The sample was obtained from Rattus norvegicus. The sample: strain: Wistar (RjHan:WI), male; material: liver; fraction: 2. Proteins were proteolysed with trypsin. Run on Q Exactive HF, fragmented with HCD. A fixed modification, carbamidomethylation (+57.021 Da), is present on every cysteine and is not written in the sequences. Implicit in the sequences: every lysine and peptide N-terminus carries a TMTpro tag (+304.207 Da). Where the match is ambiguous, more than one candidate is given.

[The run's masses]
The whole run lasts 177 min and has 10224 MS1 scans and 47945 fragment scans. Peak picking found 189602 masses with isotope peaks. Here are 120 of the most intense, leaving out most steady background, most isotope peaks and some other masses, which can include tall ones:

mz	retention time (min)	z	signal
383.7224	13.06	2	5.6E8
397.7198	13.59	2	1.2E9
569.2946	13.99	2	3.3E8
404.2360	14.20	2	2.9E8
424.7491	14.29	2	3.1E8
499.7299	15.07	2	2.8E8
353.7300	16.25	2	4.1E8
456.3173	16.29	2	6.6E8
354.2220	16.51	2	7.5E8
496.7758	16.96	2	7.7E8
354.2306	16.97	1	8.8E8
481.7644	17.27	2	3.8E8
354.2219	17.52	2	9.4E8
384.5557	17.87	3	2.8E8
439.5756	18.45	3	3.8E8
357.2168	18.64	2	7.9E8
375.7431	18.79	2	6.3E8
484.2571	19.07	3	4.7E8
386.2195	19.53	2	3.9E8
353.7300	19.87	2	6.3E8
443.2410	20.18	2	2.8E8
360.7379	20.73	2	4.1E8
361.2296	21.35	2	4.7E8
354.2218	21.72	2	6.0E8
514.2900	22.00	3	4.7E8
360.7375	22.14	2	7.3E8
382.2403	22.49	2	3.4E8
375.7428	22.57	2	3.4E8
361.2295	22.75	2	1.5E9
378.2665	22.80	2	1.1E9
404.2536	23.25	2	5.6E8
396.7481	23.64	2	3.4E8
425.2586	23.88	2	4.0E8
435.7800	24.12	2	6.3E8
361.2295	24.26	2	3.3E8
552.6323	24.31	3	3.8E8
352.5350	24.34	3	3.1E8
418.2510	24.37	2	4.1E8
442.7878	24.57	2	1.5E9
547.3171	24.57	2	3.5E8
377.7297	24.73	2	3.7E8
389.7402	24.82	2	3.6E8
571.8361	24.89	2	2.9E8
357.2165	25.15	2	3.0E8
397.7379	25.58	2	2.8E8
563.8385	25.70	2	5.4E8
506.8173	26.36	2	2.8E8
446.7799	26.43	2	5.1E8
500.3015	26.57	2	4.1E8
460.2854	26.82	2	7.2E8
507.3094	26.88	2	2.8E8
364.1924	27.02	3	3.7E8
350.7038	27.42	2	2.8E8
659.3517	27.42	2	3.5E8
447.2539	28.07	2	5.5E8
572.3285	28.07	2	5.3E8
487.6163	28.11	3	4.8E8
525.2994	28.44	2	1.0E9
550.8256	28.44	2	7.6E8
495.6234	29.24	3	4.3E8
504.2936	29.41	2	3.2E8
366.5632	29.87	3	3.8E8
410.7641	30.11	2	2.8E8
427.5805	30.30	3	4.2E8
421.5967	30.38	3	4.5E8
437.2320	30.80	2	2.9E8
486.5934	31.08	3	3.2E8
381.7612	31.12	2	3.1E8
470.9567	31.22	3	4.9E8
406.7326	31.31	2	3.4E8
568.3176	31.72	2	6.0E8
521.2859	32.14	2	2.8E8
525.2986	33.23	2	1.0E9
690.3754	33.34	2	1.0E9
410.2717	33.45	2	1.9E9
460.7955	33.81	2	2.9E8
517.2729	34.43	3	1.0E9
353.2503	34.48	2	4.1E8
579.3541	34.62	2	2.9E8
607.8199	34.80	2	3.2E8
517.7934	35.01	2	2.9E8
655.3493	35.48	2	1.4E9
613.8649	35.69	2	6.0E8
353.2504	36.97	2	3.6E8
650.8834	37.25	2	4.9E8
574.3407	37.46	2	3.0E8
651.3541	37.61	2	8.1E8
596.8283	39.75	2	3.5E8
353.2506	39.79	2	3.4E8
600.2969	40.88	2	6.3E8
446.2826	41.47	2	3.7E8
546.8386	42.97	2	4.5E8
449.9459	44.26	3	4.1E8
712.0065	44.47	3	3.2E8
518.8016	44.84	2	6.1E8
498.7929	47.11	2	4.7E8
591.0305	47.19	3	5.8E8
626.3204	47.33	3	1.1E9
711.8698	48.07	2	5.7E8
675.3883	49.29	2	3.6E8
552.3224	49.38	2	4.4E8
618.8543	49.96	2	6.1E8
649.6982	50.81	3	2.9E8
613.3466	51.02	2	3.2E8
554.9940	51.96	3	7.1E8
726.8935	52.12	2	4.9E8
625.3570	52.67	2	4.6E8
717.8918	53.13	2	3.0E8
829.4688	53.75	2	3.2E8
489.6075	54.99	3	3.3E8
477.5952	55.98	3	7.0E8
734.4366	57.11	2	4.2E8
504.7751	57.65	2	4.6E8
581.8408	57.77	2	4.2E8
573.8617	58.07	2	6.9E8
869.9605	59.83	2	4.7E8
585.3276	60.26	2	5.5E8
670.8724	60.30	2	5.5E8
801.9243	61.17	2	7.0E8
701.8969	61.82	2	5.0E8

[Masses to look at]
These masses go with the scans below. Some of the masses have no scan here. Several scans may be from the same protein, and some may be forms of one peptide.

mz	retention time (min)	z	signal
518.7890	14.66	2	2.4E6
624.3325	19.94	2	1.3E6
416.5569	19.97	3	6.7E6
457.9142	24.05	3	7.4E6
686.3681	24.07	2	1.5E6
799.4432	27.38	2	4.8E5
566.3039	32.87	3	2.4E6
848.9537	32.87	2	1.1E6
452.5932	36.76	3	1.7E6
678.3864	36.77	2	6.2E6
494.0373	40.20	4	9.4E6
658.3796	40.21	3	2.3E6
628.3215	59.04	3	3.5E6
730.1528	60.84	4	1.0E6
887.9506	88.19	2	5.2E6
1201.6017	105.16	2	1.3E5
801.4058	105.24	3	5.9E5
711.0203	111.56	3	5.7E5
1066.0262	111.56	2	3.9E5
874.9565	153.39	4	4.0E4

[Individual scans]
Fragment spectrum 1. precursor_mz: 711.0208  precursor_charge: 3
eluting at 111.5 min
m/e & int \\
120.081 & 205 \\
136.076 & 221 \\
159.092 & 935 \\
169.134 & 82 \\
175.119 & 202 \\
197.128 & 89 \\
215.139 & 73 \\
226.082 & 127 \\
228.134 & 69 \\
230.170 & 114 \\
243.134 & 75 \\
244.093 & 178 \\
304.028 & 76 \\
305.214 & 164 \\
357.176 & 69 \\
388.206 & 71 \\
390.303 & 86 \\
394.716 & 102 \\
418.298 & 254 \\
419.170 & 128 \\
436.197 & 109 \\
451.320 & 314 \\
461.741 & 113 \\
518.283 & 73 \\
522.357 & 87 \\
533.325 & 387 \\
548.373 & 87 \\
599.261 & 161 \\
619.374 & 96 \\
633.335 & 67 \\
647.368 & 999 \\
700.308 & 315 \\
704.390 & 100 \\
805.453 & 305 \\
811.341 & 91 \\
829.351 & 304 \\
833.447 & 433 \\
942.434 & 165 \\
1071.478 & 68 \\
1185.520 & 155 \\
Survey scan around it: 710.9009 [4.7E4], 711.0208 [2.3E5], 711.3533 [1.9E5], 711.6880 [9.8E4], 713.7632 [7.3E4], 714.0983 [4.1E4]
Peak labels: immonium Y = 136.076, immonium W = 159.092, y1 = 175.119, internal-EL-CO = 215.139, internal-NE-H2O = 226.082, internal-LN = 228.134, internal-EL = 243.134, internal-NE = 244.093, intact tag = 305.214, internal-LNE = 357.176, a1 = 390.303, b1 = 418.298, y3-NH3 = 419.170, y3 = 436.197, b2 = 533.325, y4 = 599.261, a3 = 619.374, b3 = 647.368, y5 = 700.308, a4 = 805.453, y6-H2O = 811.341, y6 = 829.351, b4 = 833.447, y7 = 942.434, y8 = 1071.478, y9 = 1185.520
Best hit: LDNWLNELETYCTR
Confidence: 99%
Alternatives: none

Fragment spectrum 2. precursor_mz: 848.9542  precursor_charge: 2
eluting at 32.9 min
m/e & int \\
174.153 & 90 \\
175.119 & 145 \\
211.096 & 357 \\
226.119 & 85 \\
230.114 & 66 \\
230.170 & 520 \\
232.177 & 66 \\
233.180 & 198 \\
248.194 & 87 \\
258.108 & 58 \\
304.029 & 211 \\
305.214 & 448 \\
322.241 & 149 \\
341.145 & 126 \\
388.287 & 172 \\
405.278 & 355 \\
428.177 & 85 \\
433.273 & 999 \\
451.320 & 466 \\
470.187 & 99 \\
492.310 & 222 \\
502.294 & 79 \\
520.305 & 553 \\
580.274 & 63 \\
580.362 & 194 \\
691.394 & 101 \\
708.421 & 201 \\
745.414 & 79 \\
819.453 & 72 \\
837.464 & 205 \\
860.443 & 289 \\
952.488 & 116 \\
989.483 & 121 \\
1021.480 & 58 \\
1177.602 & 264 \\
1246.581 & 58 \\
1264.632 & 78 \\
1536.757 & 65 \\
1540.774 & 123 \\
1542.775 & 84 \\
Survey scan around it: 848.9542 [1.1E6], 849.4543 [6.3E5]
Peak labels: internal-PQ = 226.119, internal-EQ-CO = 230.114, internal-EQ = 258.108, intact tag = 305.214, internal-PQD = 341.145, a1 = 405.278, internal-SPQD = 428.177, b1 = 433.273, y1 = 451.320, internal-PQDE = 470.187, a2 = 492.310, b2-H2O = 502.294, b2 = 520.305, y2 = 580.362, y3-NH3 = 691.394, y3 = 708.421, b4 = 745.414, y4-H2O = 819.453, y4 = 837.464, b5 = 860.443, y5 = 952.488, b6 = 989.483, y7 = 1177.602, b8 = 1246.581, y8 = 1264.632
Best hit: QSPQDEQEK
Confidence: 99%
Alternatives: none

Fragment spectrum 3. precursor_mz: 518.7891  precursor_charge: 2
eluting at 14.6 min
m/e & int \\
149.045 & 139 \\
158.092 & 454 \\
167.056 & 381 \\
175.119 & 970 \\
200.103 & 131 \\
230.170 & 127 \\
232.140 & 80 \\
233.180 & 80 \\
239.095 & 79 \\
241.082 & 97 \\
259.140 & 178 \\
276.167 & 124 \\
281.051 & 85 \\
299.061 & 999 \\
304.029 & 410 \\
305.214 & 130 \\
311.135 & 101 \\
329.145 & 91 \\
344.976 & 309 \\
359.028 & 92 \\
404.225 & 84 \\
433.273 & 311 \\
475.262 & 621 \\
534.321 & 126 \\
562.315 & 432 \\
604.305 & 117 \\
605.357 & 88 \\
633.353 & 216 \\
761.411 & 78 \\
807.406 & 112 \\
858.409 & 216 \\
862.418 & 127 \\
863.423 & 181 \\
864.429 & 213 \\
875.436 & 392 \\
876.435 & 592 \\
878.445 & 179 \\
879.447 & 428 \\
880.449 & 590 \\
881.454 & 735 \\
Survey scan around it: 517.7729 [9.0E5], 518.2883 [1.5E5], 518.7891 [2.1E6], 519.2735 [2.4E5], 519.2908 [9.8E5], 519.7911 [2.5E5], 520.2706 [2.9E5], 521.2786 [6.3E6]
Peak labels: none made
Best hit: no reliable match

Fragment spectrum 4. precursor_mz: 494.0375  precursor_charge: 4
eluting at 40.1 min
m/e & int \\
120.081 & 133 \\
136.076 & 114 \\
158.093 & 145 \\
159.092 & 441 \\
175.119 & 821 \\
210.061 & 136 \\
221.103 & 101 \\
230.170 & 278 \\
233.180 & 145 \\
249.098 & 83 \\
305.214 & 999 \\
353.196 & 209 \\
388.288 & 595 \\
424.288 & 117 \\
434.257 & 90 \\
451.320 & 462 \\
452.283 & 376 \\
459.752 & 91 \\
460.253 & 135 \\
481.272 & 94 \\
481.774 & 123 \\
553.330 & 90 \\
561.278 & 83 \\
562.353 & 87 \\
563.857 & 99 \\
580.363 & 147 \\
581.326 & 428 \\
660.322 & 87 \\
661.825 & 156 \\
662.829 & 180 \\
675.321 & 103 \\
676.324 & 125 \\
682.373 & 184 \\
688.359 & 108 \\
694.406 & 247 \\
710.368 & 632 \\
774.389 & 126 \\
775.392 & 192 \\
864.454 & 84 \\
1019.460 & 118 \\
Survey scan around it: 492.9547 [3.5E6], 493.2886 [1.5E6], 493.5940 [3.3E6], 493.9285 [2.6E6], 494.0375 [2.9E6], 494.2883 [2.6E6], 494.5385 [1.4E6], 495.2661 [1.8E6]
Peak labels: immonium F = 120.081, intact tag = 305.214, a1 = 424.288, y1 = 451.320, b1 = 452.283, a2 = 553.330, y2-H2O = 562.353, y4^2+ = 563.857, y2 = 580.363, b2 = 581.326, a3 = 682.373, y3 = 694.406, b3 = 710.368
Best hit: FEEHKNEK
Confidence: 99%
Alternatives: none

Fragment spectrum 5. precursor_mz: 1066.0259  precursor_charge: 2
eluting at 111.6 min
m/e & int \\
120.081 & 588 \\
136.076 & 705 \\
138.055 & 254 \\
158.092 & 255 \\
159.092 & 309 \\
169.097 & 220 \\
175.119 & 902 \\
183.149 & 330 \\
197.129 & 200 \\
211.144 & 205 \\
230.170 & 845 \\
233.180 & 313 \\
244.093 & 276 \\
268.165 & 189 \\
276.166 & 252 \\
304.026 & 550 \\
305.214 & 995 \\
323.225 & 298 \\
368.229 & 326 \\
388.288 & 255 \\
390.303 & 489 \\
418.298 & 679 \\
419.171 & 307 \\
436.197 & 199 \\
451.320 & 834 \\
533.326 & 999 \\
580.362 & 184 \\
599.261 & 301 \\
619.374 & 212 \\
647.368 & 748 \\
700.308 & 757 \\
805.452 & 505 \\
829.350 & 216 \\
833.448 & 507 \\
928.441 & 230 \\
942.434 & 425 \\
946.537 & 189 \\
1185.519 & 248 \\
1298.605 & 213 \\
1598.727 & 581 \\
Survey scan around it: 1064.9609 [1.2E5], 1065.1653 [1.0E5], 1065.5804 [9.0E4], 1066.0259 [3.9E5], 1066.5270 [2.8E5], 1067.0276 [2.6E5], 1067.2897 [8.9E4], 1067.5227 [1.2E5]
The same neutral mass as scan 1, in a different charge state and at about the same time. Shared peaks include scan 1's b4, y1, y3, y4, y5, y6, y7 and y9.
Peak labels: immonium Y = 136.076, y1-NH3 = 158.092, immonium W = 159.092, y1 = 175.119, internal-NE = 244.093, y2 = 276.166, intact tag = 305.214, a1 = 390.303, b1 = 418.298, y3-NH3 = 419.171, y3 = 436.197, b2 = 533.326, y4 = 599.261, a3 = 619.374, b3 = 647.368, y5 = 700.308, a4 = 805.452, y6 = 829.350, b4 = 833.448, y7 = 942.434, b5 = 946.537, y9 = 1185.519, y10 = 1298.605, y12 = 1598.727
Best hit: LDNWLNELETYCTR
Confidence: 99%
Alternatives: none

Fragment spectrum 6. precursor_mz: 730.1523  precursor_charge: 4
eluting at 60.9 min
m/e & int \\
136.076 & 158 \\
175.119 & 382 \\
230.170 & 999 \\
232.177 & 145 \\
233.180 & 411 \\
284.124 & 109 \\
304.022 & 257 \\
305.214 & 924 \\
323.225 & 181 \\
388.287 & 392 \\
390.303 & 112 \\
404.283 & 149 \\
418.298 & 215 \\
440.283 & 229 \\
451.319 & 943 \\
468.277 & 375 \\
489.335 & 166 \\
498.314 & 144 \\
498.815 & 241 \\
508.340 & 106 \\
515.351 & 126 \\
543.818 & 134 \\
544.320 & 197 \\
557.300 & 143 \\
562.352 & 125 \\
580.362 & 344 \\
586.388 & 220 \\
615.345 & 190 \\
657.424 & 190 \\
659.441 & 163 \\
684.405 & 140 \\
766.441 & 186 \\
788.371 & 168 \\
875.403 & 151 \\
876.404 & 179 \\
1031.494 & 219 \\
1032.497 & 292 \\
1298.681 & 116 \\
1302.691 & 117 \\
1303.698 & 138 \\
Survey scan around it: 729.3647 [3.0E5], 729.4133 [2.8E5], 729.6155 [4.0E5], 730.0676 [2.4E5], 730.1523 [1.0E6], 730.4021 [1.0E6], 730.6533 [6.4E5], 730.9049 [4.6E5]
Peak labels: immonium Y = 136.076, intact tag = 305.214, a1 = 440.283, y1 = 451.319, b1 = 468.277, y2-H2O = 562.352, y2 = 580.362, y3 = 766.441
Best hit: YKENSQMDDKWEK
Confidence: 80%
Alternatives: none

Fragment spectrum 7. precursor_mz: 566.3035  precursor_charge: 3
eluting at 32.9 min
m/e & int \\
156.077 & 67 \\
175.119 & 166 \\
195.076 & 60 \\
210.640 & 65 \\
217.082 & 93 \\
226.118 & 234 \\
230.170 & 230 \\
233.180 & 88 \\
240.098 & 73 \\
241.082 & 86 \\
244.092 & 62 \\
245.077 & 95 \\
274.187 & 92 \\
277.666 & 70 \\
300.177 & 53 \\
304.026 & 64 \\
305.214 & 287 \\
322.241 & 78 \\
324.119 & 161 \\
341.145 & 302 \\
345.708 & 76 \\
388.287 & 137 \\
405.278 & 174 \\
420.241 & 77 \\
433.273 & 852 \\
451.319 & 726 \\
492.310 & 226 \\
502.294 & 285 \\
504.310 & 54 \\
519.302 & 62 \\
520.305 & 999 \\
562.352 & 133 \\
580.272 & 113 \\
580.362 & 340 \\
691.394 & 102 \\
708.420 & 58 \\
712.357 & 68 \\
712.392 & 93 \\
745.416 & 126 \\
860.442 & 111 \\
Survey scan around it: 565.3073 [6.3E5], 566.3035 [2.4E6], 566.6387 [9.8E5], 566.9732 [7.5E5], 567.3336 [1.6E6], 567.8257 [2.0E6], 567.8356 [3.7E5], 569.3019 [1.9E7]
Same neutral mass as scan 2, in a different charge state and at about the same time. Recurring here: that scan's b1, b2, b4, b5, y1, y2 and y3.
Peak labels: internal-DE-CO = 217.082, internal-PQ = 226.118, internal-QD = 244.092, internal-DE = 245.077, intact tag = 305.214, internal-PQD = 341.145, y3-H2O^2+ = 345.708, a1 = 405.278, b1 = 433.273, y1 = 451.319, a2 = 492.310, b2-H2O = 502.294, b2 = 520.305, y2-H2O = 562.352, y2 = 580.362, y3-NH3 = 691.394, y3 = 708.420, b4 = 745.416, b5 = 860.442
Best hit: QSPQDEQEK
Confidence: 99%
Alternatives: none

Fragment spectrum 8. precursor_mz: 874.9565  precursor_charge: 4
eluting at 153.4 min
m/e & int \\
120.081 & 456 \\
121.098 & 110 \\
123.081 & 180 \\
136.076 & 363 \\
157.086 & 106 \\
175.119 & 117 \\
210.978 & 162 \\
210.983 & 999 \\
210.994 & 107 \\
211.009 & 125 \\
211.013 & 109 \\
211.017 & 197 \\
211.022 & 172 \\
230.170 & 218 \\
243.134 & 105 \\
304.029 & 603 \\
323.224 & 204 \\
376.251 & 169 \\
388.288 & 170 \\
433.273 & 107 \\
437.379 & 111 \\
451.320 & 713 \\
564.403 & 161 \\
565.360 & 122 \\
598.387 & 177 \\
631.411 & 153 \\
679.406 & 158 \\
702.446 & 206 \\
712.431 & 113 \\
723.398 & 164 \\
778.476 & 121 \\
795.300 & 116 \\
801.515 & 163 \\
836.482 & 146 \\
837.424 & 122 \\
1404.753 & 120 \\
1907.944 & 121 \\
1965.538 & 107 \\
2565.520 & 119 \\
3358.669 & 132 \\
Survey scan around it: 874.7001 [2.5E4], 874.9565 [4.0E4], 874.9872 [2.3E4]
Peak labels: none made
Best hit: no confident match

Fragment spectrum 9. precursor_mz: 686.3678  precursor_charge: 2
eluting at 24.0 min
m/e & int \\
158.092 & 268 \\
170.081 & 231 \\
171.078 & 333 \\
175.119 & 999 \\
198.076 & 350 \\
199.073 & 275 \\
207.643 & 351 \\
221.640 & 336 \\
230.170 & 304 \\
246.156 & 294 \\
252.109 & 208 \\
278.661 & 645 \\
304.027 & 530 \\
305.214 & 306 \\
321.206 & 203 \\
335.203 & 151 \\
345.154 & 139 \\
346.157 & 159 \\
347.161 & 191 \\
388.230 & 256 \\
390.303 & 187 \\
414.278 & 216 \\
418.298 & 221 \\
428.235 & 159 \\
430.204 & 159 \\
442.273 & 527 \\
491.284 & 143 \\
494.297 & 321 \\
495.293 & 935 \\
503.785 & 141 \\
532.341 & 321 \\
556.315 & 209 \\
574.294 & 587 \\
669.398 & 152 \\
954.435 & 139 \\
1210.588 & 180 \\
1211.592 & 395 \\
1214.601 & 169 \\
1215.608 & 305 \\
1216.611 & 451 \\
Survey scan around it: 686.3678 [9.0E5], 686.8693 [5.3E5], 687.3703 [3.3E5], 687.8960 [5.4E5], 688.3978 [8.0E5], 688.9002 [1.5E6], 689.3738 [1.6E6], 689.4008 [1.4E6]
Peak labels: y1-NH3 = 158.092, y1 = 175.119, intact tag = 305.214, y3 = 388.230, a1 = 390.303, b1 = 418.298, b5^2+ = 428.235, b2 = 532.341, y5 = 574.294, b3 = 669.398, y8 = 954.435
Best hit: INHEGEVNR
Confidence: 99%
Alternatives: none

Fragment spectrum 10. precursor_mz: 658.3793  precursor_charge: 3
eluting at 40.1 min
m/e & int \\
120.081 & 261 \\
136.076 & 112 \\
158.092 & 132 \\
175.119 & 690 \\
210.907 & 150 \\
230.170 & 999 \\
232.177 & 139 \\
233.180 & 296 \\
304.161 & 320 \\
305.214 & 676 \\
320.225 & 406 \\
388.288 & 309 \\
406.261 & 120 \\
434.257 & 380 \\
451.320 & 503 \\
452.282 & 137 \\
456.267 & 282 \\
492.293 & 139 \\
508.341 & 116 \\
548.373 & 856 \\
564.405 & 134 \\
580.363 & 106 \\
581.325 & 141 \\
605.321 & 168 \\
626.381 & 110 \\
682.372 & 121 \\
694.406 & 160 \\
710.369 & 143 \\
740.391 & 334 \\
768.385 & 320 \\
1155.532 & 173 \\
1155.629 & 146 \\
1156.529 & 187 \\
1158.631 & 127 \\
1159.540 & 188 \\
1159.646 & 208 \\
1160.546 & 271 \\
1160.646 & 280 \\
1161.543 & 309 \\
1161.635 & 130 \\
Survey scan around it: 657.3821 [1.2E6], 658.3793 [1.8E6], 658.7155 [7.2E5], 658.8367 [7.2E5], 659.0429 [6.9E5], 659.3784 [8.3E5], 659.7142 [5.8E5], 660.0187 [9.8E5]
Same neutral mass as scan 4, in a different charge state and at about the same time. Recurring here: that scan's b1, b2, b3, y1, y2 and y3.
Peak labels: immonium F = 120.081, intact tag = 305.214, y1 = 451.320, b1 = 452.282, y2 = 580.363, b2 = 581.325, a3 = 682.372, y3 = 694.406, b3 = 710.369
Best hit: FEEHKNEK
Confidence: 90%
Alternatives: none

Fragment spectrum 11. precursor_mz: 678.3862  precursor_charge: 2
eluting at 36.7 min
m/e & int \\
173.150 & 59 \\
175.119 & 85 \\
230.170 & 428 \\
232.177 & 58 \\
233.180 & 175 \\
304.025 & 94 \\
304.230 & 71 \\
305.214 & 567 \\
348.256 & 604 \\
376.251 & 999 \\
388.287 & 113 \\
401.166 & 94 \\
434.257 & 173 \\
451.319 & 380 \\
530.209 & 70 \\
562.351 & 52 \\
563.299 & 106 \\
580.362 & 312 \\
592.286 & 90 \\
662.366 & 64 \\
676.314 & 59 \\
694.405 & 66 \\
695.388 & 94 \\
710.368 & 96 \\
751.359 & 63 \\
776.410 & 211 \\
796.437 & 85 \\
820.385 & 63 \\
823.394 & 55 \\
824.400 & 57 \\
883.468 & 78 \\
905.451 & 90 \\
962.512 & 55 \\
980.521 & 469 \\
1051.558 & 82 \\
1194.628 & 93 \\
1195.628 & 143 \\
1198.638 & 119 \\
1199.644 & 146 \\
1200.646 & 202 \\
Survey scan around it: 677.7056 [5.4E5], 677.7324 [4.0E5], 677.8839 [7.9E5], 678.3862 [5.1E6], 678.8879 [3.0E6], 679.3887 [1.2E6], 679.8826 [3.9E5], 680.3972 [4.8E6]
Peak labels: intact tag = 305.214, a1 = 348.256, b1 = 376.251, internal-PSTD = 401.166, y1 = 451.319, internal-PSTDE = 530.209, y2-H2O = 562.351, y2 = 580.362, y3 = 695.388, b5 = 776.410, y4 = 796.437, y5 = 883.468, b6 = 905.451, y6-H2O = 962.512, y6 = 980.521
Best hit: APSTDEK
Confidence: 99%
Alternatives: none

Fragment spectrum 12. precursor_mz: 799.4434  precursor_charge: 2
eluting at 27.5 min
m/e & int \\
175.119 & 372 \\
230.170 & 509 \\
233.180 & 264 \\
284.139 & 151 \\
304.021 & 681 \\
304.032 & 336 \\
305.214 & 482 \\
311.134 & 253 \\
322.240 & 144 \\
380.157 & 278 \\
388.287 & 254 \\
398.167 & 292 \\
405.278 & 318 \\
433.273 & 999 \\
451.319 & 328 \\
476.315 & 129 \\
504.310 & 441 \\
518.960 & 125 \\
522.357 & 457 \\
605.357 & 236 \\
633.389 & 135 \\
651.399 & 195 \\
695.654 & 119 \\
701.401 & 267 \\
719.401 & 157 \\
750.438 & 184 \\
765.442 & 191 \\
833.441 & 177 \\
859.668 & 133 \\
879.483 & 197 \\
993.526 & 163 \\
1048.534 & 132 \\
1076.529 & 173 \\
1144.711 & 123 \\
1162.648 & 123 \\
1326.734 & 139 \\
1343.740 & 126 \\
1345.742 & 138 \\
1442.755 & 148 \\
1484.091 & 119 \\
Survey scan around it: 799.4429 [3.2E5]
Peak labels: intact tag = 305.214, a1 = 405.278, b1 = 433.273, y1 = 451.319, a2 = 476.315, b2 = 504.310, y2 = 522.357, b3 = 605.357, y3-H2O = 633.389, y3 = 651.399, b4 = 719.401, y4 = 765.442, b5 = 833.441, y5 = 879.483, y6 = 993.526, a7 = 1048.534, b7 = 1076.529
Best hit: QATNNNEAK
Confidence: 99%
Alternatives: none

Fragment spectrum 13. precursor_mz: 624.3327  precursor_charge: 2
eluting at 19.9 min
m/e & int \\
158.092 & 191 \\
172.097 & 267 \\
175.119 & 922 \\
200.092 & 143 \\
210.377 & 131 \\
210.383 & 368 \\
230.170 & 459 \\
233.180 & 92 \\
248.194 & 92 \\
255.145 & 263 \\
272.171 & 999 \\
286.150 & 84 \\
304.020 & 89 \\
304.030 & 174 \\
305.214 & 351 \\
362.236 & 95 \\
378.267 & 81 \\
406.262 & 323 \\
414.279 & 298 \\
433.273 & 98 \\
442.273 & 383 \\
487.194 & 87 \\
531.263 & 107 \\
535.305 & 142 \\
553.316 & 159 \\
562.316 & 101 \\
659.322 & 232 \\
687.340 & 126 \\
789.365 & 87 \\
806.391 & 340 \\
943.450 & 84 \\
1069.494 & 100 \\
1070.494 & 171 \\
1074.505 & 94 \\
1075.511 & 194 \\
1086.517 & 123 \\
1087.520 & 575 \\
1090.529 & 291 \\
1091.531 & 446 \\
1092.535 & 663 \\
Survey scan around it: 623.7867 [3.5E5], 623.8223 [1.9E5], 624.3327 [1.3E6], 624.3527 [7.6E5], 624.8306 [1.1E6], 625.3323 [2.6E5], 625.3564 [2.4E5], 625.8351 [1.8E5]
Peak labels: y1-NH3 = 158.092, y1 = 175.119, y2-NH3 = 286.150, intact tag = 305.214, a1 = 414.279, b1 = 442.273, y5 = 531.263, y7 = 659.322, y8-NH3 = 789.365, y8 = 806.391
Best hit: HFGAGGNQR
Confidence: 99%
Alternatives: none

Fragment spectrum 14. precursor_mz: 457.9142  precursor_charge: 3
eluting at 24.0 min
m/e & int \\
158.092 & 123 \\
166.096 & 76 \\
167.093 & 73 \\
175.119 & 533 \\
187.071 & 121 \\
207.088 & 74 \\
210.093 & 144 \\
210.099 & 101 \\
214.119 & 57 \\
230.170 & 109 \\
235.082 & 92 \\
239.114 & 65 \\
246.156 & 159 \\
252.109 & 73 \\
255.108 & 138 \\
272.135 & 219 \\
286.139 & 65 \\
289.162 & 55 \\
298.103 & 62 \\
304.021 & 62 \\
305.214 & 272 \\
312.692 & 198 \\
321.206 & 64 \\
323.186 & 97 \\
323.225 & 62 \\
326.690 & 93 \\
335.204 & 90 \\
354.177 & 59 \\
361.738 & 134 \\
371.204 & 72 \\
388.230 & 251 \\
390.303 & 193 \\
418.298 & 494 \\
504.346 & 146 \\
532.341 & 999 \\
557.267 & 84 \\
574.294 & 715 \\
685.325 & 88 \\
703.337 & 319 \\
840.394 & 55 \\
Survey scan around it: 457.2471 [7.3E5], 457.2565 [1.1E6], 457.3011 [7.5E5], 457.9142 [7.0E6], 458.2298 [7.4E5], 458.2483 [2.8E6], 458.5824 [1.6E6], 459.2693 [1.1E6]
Same neutral mass as scan 9, in a different charge state and at about the same time. Shared peaks include scan 9's b1, b2, y1, y3 and y5.
Peak labels: y1-NH3 = 158.092, y1 = 175.119, internal-EG = 187.071, internal-VN = 214.119, internal-NH = 252.109, y2-NH3 = 272.135, internal-GEV = 286.139, y2 = 289.162, intact tag = 305.214, b3-NH3^2+ = 326.690, b3^2+ = 335.204, y3-NH3 = 371.204, y3 = 388.230, a1 = 390.303, b1 = 418.298, a2 = 504.346, b2 = 532.341, y5-NH3 = 557.267, y5 = 574.294, y6-H2O = 685.325, y6 = 703.337, y7 = 840.394
Best hit: INHEGEVNR
Confidence: 99%
Alternatives: none

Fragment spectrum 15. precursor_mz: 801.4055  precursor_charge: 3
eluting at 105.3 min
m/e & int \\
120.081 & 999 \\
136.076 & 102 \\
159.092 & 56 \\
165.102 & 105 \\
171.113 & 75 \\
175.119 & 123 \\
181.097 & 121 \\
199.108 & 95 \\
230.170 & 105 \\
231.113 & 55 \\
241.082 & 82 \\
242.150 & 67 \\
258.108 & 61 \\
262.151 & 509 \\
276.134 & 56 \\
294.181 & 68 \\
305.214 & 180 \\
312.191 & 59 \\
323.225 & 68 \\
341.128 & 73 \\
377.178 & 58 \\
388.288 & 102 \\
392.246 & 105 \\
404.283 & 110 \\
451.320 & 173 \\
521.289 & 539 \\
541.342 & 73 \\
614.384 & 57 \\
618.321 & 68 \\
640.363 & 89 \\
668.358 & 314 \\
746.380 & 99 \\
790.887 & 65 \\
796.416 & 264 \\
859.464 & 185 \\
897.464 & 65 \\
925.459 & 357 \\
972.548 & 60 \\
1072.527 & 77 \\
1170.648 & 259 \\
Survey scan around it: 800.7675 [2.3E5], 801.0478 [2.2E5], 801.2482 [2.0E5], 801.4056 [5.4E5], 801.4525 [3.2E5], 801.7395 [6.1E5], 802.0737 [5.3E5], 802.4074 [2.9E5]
Peak labels: immonium F = 120.081, internal-PT-CO = 171.113, y1 = 175.119, internal-PT-H2O = 181.097, internal-PT = 199.108, internal-LQ = 242.150, internal-QE = 258.108, y2 = 262.151, internal-FQ = 276.134, internal-PTI-H2O = 294.181, intact tag = 305.214, internal-PTI = 312.191, y3 = 377.178, b1 = 392.246, b2 = 521.289, y5 = 618.321, a3 = 640.363, b3 = 668.358, y6 = 746.380, b4 = 796.416, y7 = 859.464, a5 = 897.464, b5 = 925.459, y8 = 972.548, b6 = 1072.527, y10 = 1170.648
Best hit: SEFQEFCPTILQQLDSR
Confidence: 99%
Alternatives: none

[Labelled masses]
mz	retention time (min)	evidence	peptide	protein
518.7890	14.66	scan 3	unlabelled	-
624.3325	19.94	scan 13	HFGAGGNQR	Vps35
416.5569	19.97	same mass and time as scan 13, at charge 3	HFGAGGNQR	Vps35
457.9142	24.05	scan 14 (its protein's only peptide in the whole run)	INHEGEVNR	Rbbp7 (rests on one peptide)
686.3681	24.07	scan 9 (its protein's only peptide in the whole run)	INHEGEVNR	Rbbp7 (rests on one peptide)
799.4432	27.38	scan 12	QATNNNEAK	Rdh10
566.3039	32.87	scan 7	QSPQDEQEK	Vps35
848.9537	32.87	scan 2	QSPQDEQEK	Vps35
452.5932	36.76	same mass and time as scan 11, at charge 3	APSTDEK	Slc39a14
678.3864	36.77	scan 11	APSTDEK	Slc39a14
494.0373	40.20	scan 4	FEEHKNEK	Ndufb9
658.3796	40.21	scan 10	FEEHKNEK	Ndufb9
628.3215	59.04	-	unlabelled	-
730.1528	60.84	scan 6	YKENSQMDDKWEK (uncertain)	Vps35, if the peptide is right
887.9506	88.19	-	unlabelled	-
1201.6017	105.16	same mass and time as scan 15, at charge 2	SEFQEFCPTILQQLDSR	Slc39a14
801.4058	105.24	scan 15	SEFQEFCPTILQQLDSR	Slc39a14
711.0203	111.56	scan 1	LDNWLNELETYCTR	Rab18
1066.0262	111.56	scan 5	LDNWLNELETYCTR	Rab18
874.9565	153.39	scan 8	unlabelled	-

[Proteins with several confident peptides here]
- Scans 2, 7 and 13: 2 peptides of Vacuolar protein sorting-associated protein 35 (Vps35, A0A8I6AI89). These scans cover residues 6-14 and 516-524 of its 796 residues. Scan 6 may belong here too.
- Scans 11 and 15: 2 peptides of Metal cation symporter ZIP14 (Slc39a14, A0A8I6ABU1). These scans cover residues 111-127 and 296-302 of its 490 residues.